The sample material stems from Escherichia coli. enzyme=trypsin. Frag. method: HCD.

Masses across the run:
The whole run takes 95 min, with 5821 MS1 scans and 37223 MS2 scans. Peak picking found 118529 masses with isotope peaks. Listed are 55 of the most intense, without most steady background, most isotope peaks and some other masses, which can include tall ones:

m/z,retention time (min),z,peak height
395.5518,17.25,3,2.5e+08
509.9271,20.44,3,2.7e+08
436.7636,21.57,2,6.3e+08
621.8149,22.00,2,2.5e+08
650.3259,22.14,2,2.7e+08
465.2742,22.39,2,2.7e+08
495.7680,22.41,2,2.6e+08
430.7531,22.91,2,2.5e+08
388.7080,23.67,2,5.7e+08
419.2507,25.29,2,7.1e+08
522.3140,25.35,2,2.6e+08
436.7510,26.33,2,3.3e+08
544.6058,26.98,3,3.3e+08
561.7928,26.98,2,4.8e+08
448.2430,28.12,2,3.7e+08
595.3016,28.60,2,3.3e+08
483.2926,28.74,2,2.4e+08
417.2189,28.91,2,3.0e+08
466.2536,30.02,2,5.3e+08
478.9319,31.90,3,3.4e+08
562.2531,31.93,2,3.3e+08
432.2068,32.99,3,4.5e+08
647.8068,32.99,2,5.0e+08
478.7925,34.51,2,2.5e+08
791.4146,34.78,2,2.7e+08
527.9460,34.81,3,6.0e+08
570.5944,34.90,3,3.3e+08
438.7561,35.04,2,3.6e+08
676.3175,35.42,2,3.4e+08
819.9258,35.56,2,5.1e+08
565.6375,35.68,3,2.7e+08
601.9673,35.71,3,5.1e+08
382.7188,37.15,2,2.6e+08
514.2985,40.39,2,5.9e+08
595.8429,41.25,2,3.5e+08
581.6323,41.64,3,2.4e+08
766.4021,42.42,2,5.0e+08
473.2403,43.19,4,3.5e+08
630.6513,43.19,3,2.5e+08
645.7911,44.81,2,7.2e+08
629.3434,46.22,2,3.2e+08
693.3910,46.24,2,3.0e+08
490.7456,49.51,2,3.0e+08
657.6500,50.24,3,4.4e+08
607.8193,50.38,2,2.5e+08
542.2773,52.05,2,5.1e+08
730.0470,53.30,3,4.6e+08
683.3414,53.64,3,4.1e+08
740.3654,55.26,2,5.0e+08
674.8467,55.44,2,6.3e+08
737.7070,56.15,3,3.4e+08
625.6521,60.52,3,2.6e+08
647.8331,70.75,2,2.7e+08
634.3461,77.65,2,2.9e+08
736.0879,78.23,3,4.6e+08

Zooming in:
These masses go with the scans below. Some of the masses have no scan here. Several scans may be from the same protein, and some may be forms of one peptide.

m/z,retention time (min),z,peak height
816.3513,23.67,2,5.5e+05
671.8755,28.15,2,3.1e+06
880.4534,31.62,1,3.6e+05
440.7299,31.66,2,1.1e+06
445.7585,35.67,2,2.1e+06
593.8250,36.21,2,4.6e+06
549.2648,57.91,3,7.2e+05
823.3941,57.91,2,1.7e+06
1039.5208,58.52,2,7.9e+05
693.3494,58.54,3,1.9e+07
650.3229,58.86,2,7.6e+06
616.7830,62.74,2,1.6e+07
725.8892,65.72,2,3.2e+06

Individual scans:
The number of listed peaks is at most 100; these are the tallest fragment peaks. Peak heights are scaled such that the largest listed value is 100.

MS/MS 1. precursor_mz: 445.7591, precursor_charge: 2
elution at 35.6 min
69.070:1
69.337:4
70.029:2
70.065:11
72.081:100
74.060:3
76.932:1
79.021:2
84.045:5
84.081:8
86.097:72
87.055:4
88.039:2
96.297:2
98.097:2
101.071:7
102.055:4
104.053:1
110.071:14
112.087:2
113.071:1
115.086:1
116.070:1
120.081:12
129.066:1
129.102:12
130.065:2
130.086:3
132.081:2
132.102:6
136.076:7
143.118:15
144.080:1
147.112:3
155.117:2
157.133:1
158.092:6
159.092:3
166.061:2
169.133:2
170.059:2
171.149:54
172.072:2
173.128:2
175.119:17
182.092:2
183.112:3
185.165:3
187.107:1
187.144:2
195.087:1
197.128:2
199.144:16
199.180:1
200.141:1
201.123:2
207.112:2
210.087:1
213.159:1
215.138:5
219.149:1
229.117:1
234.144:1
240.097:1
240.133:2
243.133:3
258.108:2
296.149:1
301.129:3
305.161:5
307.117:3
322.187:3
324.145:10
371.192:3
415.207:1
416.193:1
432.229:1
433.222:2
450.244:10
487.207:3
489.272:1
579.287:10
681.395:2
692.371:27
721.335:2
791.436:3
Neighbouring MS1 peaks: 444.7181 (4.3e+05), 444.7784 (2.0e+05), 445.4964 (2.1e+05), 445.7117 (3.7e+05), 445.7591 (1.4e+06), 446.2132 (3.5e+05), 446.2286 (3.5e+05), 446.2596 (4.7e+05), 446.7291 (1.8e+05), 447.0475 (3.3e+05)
Best candidate: VVLEQFR [99%]
Source protein: Na(+)/H(+) antiporter NhaB (nhaB, P0AFA8)
Fragment annotation: 72.081 [imm(V)]; 86.097 [imm(L/I)]; 171.149 [a2]; 692.371 [y5]; 175.119 [y1]; 199.144 [b2]; 120.081 [imm(F)]; 579.287 [y4]; 450.244 [y3]; 101.071 [imm(Q)]; 158.092 [y1-NH3]; 84.045 [imm(E-H2O)]; 215.138 [int LE-CO]; 305.161 [y2-NH3]; 102.055 [imm(E)]; 791.436 [y6]; 322.187 [y2]; 371.192 [int LEQ]; 243.133 [int LE]; 185.165 [int VL-CO]; 433.222 [y3-NH3]; 112.087 [imm(R-NH3)]; 258.108 [int EQ]; 213.159 [int VL]; 240.097 [int EQ-H2O]

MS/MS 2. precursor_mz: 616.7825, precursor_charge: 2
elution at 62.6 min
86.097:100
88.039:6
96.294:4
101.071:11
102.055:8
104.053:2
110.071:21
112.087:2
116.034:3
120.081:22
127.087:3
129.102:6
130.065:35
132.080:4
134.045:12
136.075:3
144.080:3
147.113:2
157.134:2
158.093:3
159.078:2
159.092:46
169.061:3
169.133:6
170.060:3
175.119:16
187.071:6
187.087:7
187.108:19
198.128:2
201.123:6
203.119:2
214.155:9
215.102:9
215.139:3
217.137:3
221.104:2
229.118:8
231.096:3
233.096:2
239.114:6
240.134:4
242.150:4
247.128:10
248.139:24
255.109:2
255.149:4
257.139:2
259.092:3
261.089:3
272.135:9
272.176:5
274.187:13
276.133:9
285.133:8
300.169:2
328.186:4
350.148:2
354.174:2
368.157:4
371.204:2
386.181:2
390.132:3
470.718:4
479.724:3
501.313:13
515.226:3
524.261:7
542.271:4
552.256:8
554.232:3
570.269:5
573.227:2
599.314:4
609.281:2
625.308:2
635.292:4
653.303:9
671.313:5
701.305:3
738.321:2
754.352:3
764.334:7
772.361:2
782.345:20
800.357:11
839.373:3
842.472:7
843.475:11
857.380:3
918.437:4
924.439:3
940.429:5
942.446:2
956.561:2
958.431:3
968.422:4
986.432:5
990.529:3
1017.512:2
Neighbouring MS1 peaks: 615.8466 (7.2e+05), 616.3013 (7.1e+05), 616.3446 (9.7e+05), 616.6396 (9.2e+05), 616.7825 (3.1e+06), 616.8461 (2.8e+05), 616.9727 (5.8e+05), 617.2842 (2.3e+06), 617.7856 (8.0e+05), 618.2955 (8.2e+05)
Best candidate: EGVFHTEWLD [98%]
Source protein: 6-phosphogluconate dehydrogenase, decarboxylating (gnd, P00350)
Fragment annotation: 86.097 [imm(L/I)]; 159.092 [imm(W)]; 120.081 [imm(F)]; 110.071 [imm(H)]; 782.345 [b7-H2O]; 134.045 [y1]; 800.357 [b7]; 247.128 [y2]; 653.303 [b6-H2O]; 102.055 [a1]; 285.133 [int FH]; 552.256 [y9²⁺]; 229.118 [y2-H2O]; 239.114 [int HT]; 187.071 [b2]; 88.039 [imm(D)]; 986.432 [b8]; 272.176 [int WL-CO]; 570.269 [b5]; 671.313 [b6]; 368.157 [int HTE]; 968.422 [b8-H2O]; 542.271 [a5]; 169.061 [b2-H2O]; 554.232 [int HTEW]; 116.034 [y1-H2O]; 515.226 [int FHTE]; 231.096 [int TE]; 257.139 [int FH-CO]; 386.181 [int FHT]; 221.104 [int HT-H2O]; 159.078 [a2]; 300.169 [int WL]; 772.361 [a7]; 350.148 [int HTE-H2O]

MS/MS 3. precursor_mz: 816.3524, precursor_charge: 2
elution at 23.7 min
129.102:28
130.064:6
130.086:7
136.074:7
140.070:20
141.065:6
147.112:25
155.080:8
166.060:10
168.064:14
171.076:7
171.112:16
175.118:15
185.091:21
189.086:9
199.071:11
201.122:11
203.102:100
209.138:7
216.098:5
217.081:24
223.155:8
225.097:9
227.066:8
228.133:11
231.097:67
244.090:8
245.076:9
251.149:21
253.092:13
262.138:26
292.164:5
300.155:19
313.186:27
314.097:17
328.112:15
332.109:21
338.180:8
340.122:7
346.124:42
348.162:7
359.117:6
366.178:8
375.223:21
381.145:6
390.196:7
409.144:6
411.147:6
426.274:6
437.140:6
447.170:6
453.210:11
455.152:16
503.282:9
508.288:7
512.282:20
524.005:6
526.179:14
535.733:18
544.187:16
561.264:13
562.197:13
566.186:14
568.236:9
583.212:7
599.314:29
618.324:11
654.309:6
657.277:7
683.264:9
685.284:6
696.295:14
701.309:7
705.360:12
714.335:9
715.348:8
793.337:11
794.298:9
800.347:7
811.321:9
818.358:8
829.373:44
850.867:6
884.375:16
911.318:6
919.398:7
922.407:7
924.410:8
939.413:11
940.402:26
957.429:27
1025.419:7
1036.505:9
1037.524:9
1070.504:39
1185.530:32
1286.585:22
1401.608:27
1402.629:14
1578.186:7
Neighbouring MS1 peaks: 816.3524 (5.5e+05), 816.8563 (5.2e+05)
Best candidate: TEDTDLQDDSHIDK [99%]
Source protein: Na(+)/H(+) antiporter NhaB (nhaB, P0AFA8)
Fragment annotation: 203.102 [a2]; 231.097 [b2]; 829.373 [y7]; 346.124 [b3]; 1070.504 [y9]; 1185.530 [y10]; 599.314 [y5]; 129.102 [y1-H2O]; 1401.608 [y12]; 957.429 [y8]; 262.138 [y2]; 940.402 [y8-NH3]; 147.112 [y1]; 217.081 [int DT]; 1286.585 [y11]; 251.149 [int HI]; 332.109 [int DTD]; 375.223 [y3]; 512.282 [y4]; 314.097 [int DTD-H2O]; 455.152 [int DDSH]; 544.187 [b5-H2O]; 328.112 [b3-H2O]; 562.197 [b5]; 199.071 [int DT-H2O]; 939.413 [y8-H2O]; 453.210 [int DSHI]; 714.335 [y6]; 225.097 [int SH]; 189.086 [int DT-CO]; 245.076 [int ED]; 227.066 [int ED-H2O]; 366.178 [int HID]; 244.090 [int QD]; 223.155 [int HI-CO]; 338.180 [int SHI]; 657.277 [b6-H2O]; 701.309 [y12²⁺]; 130.086 [y1-NH3]; 340.122 [int DSH]; 447.170 [b4]; 359.117 [int QDD]; 216.098 [int QD-CO]

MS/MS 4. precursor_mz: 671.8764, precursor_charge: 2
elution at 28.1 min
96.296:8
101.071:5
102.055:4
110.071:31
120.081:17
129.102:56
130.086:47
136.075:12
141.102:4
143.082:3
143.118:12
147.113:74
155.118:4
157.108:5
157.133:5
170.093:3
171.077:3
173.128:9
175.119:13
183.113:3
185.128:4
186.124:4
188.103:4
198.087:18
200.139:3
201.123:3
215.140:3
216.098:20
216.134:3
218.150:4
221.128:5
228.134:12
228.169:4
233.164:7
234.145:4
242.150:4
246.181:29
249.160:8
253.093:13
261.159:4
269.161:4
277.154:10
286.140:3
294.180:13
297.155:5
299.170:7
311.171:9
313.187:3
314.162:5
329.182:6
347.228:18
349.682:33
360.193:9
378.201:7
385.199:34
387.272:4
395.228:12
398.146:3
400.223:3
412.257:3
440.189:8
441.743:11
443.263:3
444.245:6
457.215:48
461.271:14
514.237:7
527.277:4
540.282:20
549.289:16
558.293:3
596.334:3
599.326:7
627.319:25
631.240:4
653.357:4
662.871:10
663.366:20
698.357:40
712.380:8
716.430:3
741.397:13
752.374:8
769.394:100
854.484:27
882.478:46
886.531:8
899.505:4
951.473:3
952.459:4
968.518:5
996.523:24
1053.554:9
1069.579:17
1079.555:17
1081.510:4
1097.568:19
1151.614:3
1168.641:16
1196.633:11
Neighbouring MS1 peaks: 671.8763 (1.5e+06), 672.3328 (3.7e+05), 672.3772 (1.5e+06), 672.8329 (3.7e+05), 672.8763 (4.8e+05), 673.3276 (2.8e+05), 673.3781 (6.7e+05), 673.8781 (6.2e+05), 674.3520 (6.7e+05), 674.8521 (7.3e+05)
Best candidate: RGGADGIAAINTVK [99%]
Source protein: NAD-dependent dihydropyrimidine dehydrogenase subunit PreA (preA, Q8X643)
Fragment annotation: 769.394 [b9]; 147.113 [y1]; 129.102 [y1-H2O]; 457.215 [b5]; 130.086 [y1-NH3]; 882.478 [b10]; 698.357 [b8]; 385.199 [b9²⁺]; 349.682 [b8²⁺]; 246.181 [y2]; 854.484 [a10]; 627.319 [b7]; 996.523 [b11]; 216.098 [int NT]; 663.366 [prec-NH3²⁺]; 540.282 [b12-H2O²⁺]; 1097.568 [b12]; 198.087 [int NT-H2O]; 347.228 [y3]; 1079.555 [b12-H2O]; 1069.579 [a12]; 549.289 [b12²⁺]; 1168.641 [a13]; 461.271 [y4]; 741.397 [a9]; 228.134 [int IN]; 1196.633 [b13]; 441.743 [b10²⁺]; 662.871 [prec-H2O²⁺]; 173.128 [int TV-CO]; 311.171 [int INT-H2O]; 752.374 [b9-NH3]; 440.189 [b5-NH3]; 886.531 [y9]; 599.326 [a7]; 299.170 [int AIN]; 514.237 [b6]; 329.182 [int INT]; 444.245 [y4-NH3]; 314.162 [b7²⁺]; 157.133 [int IA-CO]; 188.103 [int NT-CO]; 185.128 [int IA]; 228.169 [y2-H2O]; 242.150 [int GIA]; 443.263 [y4-H2O]; 201.123 [int TV]; 313.187 [int GIAA]; 143.082 [int AA]; 716.430 [y7]; 200.139 [int IN-CO]; 286.140 [int DGI]; 183.113 [int TV-H2O]

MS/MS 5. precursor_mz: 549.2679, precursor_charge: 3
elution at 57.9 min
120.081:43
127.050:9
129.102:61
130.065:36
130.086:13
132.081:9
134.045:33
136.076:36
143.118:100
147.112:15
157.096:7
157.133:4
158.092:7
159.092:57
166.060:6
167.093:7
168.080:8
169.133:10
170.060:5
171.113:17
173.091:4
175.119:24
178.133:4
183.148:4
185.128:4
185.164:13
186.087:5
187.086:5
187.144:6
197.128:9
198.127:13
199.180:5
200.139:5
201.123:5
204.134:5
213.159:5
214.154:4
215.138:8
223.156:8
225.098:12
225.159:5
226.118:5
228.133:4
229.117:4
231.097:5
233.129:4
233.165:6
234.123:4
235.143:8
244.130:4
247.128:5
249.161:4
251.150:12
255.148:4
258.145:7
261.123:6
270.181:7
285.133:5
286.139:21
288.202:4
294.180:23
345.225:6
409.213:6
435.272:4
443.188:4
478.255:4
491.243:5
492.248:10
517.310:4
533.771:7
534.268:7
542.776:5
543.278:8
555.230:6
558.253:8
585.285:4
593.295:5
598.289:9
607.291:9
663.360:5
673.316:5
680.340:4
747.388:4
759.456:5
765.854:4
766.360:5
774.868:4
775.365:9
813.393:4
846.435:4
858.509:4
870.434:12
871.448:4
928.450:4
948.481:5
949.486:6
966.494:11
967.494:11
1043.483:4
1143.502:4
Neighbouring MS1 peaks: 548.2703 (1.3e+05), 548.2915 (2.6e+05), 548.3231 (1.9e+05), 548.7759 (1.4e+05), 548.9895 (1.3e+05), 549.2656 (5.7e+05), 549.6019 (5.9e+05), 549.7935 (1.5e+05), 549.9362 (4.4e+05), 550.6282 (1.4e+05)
Best candidate: [Carbamidomethyl]-IDKEGVFHTEWLD [85%]
Source protein: 6-phosphogluconate dehydrogenase, decarboxylating (gnd, P00350)
Fragment annotation: 143.118 [a1]; 159.092 [imm(W)]; 120.081 [imm(F)]; 134.045 [y1]; 286.139 [b2]; 171.113 [b1]; 492.248 [b8²⁺]; 607.291 [b10²⁺]; 598.289 [b10-H2O²⁺]; 543.278 [b4]; 258.145 [a2]; 534.268 [b9-H2O²⁺ 13C]; 533.771 [b9-H2O²⁺]; 542.776 [b9²⁺]; 247.128 [y2]; 846.435 [b7]; 229.117 [y2-H2O]

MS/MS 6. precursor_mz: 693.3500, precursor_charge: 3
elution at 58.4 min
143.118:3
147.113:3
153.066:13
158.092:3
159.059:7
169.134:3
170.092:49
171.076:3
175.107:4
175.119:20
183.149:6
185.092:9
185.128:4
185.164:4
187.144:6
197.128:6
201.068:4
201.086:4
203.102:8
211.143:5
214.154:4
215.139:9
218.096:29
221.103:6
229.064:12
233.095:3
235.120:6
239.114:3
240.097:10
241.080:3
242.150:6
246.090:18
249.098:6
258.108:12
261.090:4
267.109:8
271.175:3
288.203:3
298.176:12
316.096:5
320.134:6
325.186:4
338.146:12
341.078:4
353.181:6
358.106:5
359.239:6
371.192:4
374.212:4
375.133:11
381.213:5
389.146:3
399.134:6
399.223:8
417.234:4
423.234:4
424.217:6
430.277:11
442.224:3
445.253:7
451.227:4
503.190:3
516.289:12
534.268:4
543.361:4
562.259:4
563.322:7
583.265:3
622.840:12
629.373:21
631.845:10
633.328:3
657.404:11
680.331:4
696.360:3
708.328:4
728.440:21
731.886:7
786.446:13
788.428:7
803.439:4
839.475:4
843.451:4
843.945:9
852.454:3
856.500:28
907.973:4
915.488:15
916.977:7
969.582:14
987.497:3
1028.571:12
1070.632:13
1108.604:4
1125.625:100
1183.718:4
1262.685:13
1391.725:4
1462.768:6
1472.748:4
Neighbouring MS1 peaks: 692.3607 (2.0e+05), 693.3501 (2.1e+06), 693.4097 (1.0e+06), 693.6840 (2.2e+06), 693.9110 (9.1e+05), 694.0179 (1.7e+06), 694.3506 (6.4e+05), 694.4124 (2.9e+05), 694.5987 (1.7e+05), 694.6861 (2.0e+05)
Best candidate: NMEQIAEHPLEENLAALR [99%]
Source protein: NAD-dependent dihydropyrimidine dehydrogenase subunit PreA (preA, Q8X643)
Fragment annotation: 1125.625 [y10]; 218.096 [a2]; 175.119 [y1]; 246.090 [b2]; 915.488 [y8]; 1262.685 [y11]; 786.446 [y7]; 338.146 [int AEH]; 622.840 [y11-H2O²⁺]; 229.064 [b2-NH3]; 1028.571 [y9]; 258.108 [int EQ]; 375.133 [b3]; 657.404 [y6]; 430.277 [y4]; 240.097 [int EQ-H2O]; 631.845 [y11²⁺]; 843.945 [y15-NH3²⁺]; 267.109 [int EH]; 788.428 [y14²⁺]; 731.886 [y13²⁺]; 916.977 [y16²⁺]; 242.150 [int QI]; 353.181 [int EQI-H2O]; 183.149 [int PL-CO]; 359.239 [y3]; 320.134 [int AEH-H2O]; 249.098 [int EH-H2O]; 1462.768 [y13]; 235.120 [int HP]; 211.143 [int PL]; 358.106 [b3-NH3]; 451.227 [int IAEH]; 1108.604 [y10-NH3]; 1391.725 [y12]; 907.973 [y16-H2O²⁺]; 214.154 [int QI-CO]; 261.090 [int ME]; 201.086 [int AE]; 843.451 [y15-H2O²⁺]; 543.361 [y5]; 185.128 [int IA]; 371.192 [int EQI]; 503.190 [b4]; 288.203 [y2]; 158.092 [y1-NH3]; 271.175 [y2-NH3]; 233.095 [int ME-CO]; 696.360 [y12²⁺]; 852.454 [y15²⁺]; 239.114 [int EH-CO]; 389.146 [int MEQ]
Further peaks fit a co-eluting peptide: TTLTLQVIAAAQR [z=2] - 203.102 [b2]; 374.212 [y3]; 417.234 [b4]; 445.253 [y4]; 516.289 [y5]; 629.373 [y6]; 728.440 [y7]; 856.500 [y8]; 969.582 [y9]; 1070.632 [y10]; 1183.718 [y11]

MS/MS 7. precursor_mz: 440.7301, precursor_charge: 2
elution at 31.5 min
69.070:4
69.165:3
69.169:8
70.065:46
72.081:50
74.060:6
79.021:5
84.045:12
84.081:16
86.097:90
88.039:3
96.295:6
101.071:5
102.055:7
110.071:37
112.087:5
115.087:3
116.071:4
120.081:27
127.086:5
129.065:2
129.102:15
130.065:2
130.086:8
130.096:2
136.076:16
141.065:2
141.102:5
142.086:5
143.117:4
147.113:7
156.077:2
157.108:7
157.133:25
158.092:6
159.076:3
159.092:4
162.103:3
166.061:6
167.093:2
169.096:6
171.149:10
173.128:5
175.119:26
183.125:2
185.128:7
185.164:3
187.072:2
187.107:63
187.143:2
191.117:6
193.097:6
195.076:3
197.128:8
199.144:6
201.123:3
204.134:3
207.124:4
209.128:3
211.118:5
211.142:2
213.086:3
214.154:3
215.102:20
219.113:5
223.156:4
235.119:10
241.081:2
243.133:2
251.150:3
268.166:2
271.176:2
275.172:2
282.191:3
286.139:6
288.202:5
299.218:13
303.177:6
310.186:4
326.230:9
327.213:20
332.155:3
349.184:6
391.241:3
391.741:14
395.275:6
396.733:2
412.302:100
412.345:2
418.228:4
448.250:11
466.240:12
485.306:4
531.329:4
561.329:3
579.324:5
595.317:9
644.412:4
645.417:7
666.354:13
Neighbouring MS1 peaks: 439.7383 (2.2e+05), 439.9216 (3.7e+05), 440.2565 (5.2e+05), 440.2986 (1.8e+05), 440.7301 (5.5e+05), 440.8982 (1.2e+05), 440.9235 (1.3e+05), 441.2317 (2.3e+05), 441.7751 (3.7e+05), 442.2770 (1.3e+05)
Best candidate: DVAFVSSR [99%]
Source protein: Transcriptional regulatory protein BtsR (btsR, P0DUE6)
Fragment annotation: 187.107 [a2]; 72.081 [imm(V)]; 120.081 [imm(F)]; 175.119 [y1]; 215.102 [b2]; 666.354 [y6]; 448.250 [y4]; 595.317 [y5]; 157.108 [y1-H2O]; 349.184 [y3]; 158.092 [y1-NH3]; 286.139 [b3]; 112.087 [imm(R-NH3)]; 332.155 [y3-NH3]; 88.039 [a1]

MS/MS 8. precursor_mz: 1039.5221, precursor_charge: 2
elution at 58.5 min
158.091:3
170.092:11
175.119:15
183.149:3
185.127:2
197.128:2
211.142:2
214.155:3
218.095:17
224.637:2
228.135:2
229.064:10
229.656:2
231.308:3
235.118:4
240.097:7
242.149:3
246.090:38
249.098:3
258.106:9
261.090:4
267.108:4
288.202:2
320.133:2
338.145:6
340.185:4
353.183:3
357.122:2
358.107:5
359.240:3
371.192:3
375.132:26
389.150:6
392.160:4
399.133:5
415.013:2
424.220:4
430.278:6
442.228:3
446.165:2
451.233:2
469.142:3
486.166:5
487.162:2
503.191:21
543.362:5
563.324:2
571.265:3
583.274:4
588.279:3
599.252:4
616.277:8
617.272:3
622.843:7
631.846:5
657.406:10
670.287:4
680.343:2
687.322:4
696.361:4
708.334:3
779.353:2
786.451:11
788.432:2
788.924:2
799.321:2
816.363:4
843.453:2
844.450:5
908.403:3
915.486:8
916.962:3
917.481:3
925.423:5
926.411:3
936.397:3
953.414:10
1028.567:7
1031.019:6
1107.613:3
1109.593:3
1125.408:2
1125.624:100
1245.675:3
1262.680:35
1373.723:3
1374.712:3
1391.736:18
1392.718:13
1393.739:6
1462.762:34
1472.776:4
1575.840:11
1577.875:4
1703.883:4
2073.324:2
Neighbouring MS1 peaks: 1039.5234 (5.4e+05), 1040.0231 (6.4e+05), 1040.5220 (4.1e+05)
The same neutral mass as scan 6, in a different charge state and at about the same time. The peaks in common include that scan's y10, y11, y11²⁺, y12, y12²⁺, y13, y14²⁺ and y16²⁺.
Best candidate: NMEQIAEHPLEENLAALR [99%]
Source protein: NAD-dependent dihydropyrimidine dehydrogenase subunit PreA (preA, Q8X643)
Fragment annotation: 1125.624 [y10]; 246.090 [b2]; 1262.680 [y11]; 1462.762 [y13]; 375.132 [b3]; 503.191 [b4]; 1391.736 [y12]; 218.095 [a2]; 175.119 [y1]; 786.451 [y7]; 1575.840 [y14]; 657.406 [y6]; 953.414 [b8]; 229.064 [b2-NH3]; 258.106 [int EQ]; 616.277 [b5]; 915.486 [y8]; 622.843 [y11-H2O²⁺]; 1028.567 [y9]; 240.097 [int EQ-H2O]; 389.150 [int MEQ]; 430.278 [y4]; 1031.019 [prec-NH3²⁺]; 338.145 [int AEH]; 631.846 [y11²⁺]; 358.107 [b3-NH3]; 925.423 [a8]; 543.362 [y5]; 486.166 [b4-NH3]; 816.363 [b7]; 696.361 [y12²⁺]; 235.118 [int HP]; 1703.883 [y15]; 583.274 [int PLEEN]; 599.252 [b5-NH3]; 670.287 [b6-NH3]; 687.322 [b6]; 261.090 [int ME]; 340.185 [int PLE]; 267.108 [int EH]; 371.192 [int EQI]; 359.240 [y3]; 936.397 [b8-NH3]; 1374.712 [y12-NH3]; 442.228 [int EQIA]; 242.149 [int QI]; 1107.613 [y10-H2O]; 353.183 [int EQI-H2O]; 1245.675 [y11-NH3]; 249.098 [int EH-H2O]; 916.962 [y16²⁺]; 1373.723 [y12-H2O]; 588.279 [a5]; 158.091 [y1-NH3]; 183.149 [int PL-CO]; 214.155 [int QI-CO]; 799.321 [b7-NH3]; 788.432 [y14²⁺]; 211.142 [int PL]; 843.453 [y15-H2O²⁺]; 357.122 [b3-H2O]; 288.202 [y2]; 451.233 [int IAEH]; 563.324 [y10²⁺]; 185.127 [int IA]; 228.135 [int NL]; 320.133 [int AEH-H2O]

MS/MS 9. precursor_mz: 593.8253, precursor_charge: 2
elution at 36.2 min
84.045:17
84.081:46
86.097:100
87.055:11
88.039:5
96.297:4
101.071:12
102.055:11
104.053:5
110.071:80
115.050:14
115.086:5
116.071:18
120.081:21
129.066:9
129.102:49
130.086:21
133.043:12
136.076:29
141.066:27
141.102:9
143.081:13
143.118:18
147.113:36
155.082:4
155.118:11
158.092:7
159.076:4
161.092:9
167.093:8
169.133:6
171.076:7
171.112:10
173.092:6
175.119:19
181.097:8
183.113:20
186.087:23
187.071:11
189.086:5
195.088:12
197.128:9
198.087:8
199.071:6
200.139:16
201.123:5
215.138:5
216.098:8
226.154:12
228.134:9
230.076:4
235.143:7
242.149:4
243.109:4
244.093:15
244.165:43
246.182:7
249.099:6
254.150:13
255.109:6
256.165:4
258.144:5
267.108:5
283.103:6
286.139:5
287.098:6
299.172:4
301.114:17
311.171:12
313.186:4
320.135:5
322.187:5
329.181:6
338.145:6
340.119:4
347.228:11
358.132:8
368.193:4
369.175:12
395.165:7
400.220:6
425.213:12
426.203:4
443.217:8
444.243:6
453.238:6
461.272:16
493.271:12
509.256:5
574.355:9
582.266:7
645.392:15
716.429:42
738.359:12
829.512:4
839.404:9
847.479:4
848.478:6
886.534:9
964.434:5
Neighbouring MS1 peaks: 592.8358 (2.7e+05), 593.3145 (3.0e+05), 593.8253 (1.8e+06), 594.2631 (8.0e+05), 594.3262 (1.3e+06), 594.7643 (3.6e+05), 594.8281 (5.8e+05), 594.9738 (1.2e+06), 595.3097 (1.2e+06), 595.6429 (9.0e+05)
Against scan 4, this peptide measures about 156.10 Da lighter. Shared peaks include scan 4's y1, y2, y3, y4, y7 and y9. Shifted by that mass: scan 4's b5 to 301.114 (b4 here), b6 to 358.132 (b5 here).
Best candidate: GGADGIAAINTVK [99%]
Source protein: NAD-dependent dihydropyrimidine dehydrogenase subunit PreA (preA, Q8X643)
Fragment annotation: 86.097 [imm(L/I)]; 129.102 [y1-H2O]; 84.081 [imm(K-NH3)]; 716.429 [y7]; 147.113 [y1]; 186.087 [b3]; 130.086 [y1-NH3]; 301.114 [b4]; 461.272 [y4]; 645.392 [y6]; 244.093 [int GAD]; 115.050 [b2]; 311.171 [int INT-H2O]; 87.055 [a2]; 347.228 [y3]; 574.355 [y5]; 886.534 [y9]; 358.132 [b5]; 246.182 [y2]; 158.092 [a3]; 283.103 [b4-H2O]; 329.181 [int INT]; 444.243 [y4-NH3]; 400.220 [int AINT]; 88.039 [imm(D)]; 286.139 [int DGI]; 313.186 [int GIAA]; 242.149 [int GIA]; 256.165 [int IAA]; 829.512 [y8]; 299.172 [int AIN]

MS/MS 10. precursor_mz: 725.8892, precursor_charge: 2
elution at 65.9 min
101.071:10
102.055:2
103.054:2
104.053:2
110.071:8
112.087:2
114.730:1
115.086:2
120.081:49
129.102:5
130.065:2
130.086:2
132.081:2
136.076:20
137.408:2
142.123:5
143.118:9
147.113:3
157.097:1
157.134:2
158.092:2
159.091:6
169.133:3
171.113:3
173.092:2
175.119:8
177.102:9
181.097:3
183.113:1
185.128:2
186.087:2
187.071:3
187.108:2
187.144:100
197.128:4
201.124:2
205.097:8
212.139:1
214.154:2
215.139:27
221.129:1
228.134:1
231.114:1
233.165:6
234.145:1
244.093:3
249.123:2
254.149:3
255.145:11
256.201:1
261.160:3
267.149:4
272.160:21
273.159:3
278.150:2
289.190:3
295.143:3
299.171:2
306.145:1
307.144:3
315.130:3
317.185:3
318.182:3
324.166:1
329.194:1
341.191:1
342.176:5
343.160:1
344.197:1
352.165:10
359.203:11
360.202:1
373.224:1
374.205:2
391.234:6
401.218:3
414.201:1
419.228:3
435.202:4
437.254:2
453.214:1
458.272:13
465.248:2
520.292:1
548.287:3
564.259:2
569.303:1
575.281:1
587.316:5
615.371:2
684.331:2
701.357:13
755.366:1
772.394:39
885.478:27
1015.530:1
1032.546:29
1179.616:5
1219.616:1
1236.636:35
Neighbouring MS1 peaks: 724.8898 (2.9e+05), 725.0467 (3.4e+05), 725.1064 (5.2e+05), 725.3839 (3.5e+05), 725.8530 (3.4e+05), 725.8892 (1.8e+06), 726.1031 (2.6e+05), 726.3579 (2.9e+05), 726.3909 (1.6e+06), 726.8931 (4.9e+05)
Best candidate: TIGFFIANEVSPR [99%]
Source protein: NAD-dependent dihydropyrimidine dehydrogenase subunit PreA (preA, Q8X643)
Fragment annotation: 187.144 [a2]; 120.081 [imm(F)]; 772.394 [y7]; 1236.636 [y11]; 1032.546 [y9]; 885.478 [y8]; 215.139 [b2]; 272.160 [b3]; 701.357 [y6]; 458.272 [y4]; 359.203 [y3]; 255.145 [y2-NH3]; 352.165 [int GFF]; 143.118 [int IG-CO]; 177.102 [int GF-CO]; 205.097 [int GF]; 175.119 [y1]; 391.234 [a4]; 233.165 [int FI-CO]; 342.176 [y3-NH3]; 587.316 [y5]; 267.149 [int FF-CO]; 197.128 [b2-H2O]; 401.218 [b4-H2O]; 295.143 [int FF]; 315.130 [int ANE]; 244.093 [int NE]; 318.182 [int IGF]; 548.287 [b5-H2O]; 254.149 [b3-H2O]; 261.160 [int FI]; 419.228 [b4]; 171.113 [int IG]; 158.092 [y1-NH3]; 102.055 [imm(E)]; 186.087 [int AN]; 684.331 [y6-NH3]; 465.248 [int IGFF]; 185.128 [int IA]; 157.134 [int IA-CO]; 112.087 [imm(R-NH3)]; 187.108 [int VS]; 299.171 [int IAN]; 755.366 [y7-NH3]; 343.160 [int NEV]; 1219.616 [y11-NH3]; 569.303 [y5-H2O]; 341.191 [y3-H2O]; 414.201 [int ANEV]

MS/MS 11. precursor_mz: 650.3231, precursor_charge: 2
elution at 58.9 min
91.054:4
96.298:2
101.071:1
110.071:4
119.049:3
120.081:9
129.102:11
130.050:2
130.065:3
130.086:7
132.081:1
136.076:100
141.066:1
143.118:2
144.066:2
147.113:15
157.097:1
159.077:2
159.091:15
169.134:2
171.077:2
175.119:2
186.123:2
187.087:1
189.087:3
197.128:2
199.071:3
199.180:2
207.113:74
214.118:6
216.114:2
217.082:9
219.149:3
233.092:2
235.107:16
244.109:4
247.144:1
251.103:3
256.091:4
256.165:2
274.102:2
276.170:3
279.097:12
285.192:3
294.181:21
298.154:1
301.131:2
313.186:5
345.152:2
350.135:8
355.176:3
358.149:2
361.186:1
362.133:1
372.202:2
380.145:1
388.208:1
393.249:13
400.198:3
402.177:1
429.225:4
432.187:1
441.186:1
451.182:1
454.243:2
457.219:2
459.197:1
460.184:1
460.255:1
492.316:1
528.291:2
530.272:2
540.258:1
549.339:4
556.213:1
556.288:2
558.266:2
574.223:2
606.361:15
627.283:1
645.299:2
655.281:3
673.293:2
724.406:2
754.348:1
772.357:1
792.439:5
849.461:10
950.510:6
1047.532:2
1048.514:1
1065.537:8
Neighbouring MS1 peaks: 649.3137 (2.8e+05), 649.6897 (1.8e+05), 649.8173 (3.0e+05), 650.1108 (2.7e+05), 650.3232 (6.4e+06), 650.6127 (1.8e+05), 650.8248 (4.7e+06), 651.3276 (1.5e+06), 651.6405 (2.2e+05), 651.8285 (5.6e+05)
Best candidate: AYDTGWGGVVFK [99%]
Source protein: NAD-dependent dihydropyrimidine dehydrogenase subunit PreA (preA, Q8X643)
Fragment annotation: 136.076 [imm(Y)]; 207.113 [a2]; 294.181 [y2]; 235.107 [b2]; 606.361 [y6]; 147.113 [y1]; 159.091 [imm(W)]; 393.249 [y3]; 279.097 [int YD]; 129.102 [y1-H2O]; 849.461 [y8]; 120.081 [imm(F)]; 217.082 [int DT]; 350.135 [b3]; 1065.537 [y10]; 130.086 [y1-NH3]; 214.118 [int GGV]; 950.510 [y9]; 792.439 [y7]; 313.186 [int GGVV]; 256.091 [int DTG-H2O]; 244.109 [int GW]; 549.339 [y5]; 189.087 [int DT-CO]; 276.170 [y2-H2O]; 251.103 [int YD-CO]; 199.071 [int DT-H2O]; 400.198 [int WGGV]; 219.149 [int VF-CO]; 301.131 [int GWG]; 159.077 [int TG]; 216.114 [int GW-CO]; 274.102 [int DTG]; 256.165 [int GVV]; 358.149 [int GWGG]; 1047.532 [y10-H2O]; 492.316 [y4]; 247.144 [int VF]; 380.145 [int YDT]; 451.182 [b4]; 388.208 [y7-NH3²⁺]; 141.066 [int TG-H2O]; 1048.514 [y10-NH3]; 362.133 [int YDT-H2O]; 460.184 [int DTGW]; 157.097 [int GV]; 402.177 [int TGWG]

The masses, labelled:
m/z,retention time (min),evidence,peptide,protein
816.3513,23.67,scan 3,TEDTDLQDDSHIDK,nhaB
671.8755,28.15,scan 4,RGGADGIAAINTVK,preA
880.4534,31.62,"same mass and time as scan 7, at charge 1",DVAFVSSR,btsR
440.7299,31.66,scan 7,DVAFVSSR,btsR
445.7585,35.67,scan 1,VVLEQFR,nhaB
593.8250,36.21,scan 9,GGADGIAAINTVK,preA
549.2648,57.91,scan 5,[Carbamidomethyl]-IDKEGVFHTEWLD,gnd
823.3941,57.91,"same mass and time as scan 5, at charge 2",[Carbamidomethyl]-IDKEGVFHTEWLD,gnd
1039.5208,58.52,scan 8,NMEQIAEHPLEENLAALR,preA
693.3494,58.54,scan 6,NMEQIAEHPLEENLAALR,preA
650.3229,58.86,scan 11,AYDTGWGGVVFK,preA
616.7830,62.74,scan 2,EGVFHTEWLD,gnd
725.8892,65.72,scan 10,TIGFFIANEVSPR,preA

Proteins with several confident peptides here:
- Scans 1 and 3: 2 peptides of Na(+)/H(+) antiporter NhaB (nhaB, P0AFA8). These scans cover residues 173-186 and 190-196 of its 513 residues.
- Scans 2 and 5: 2 peptides of 6-phosphogluconate dehydrogenase, decarboxylating (gnd, P00350). These scans cover residues 456-468 of its 468 residues.
- Scans 4, 6, 8, 9, 10 and 11: 5 peptides of NAD-dependent dihydropyrimidine dehydrogenase subunit PreA (preA, Q8X643). These scans cover residues 36-60, 76-93 and 191-204 of its 411 residues.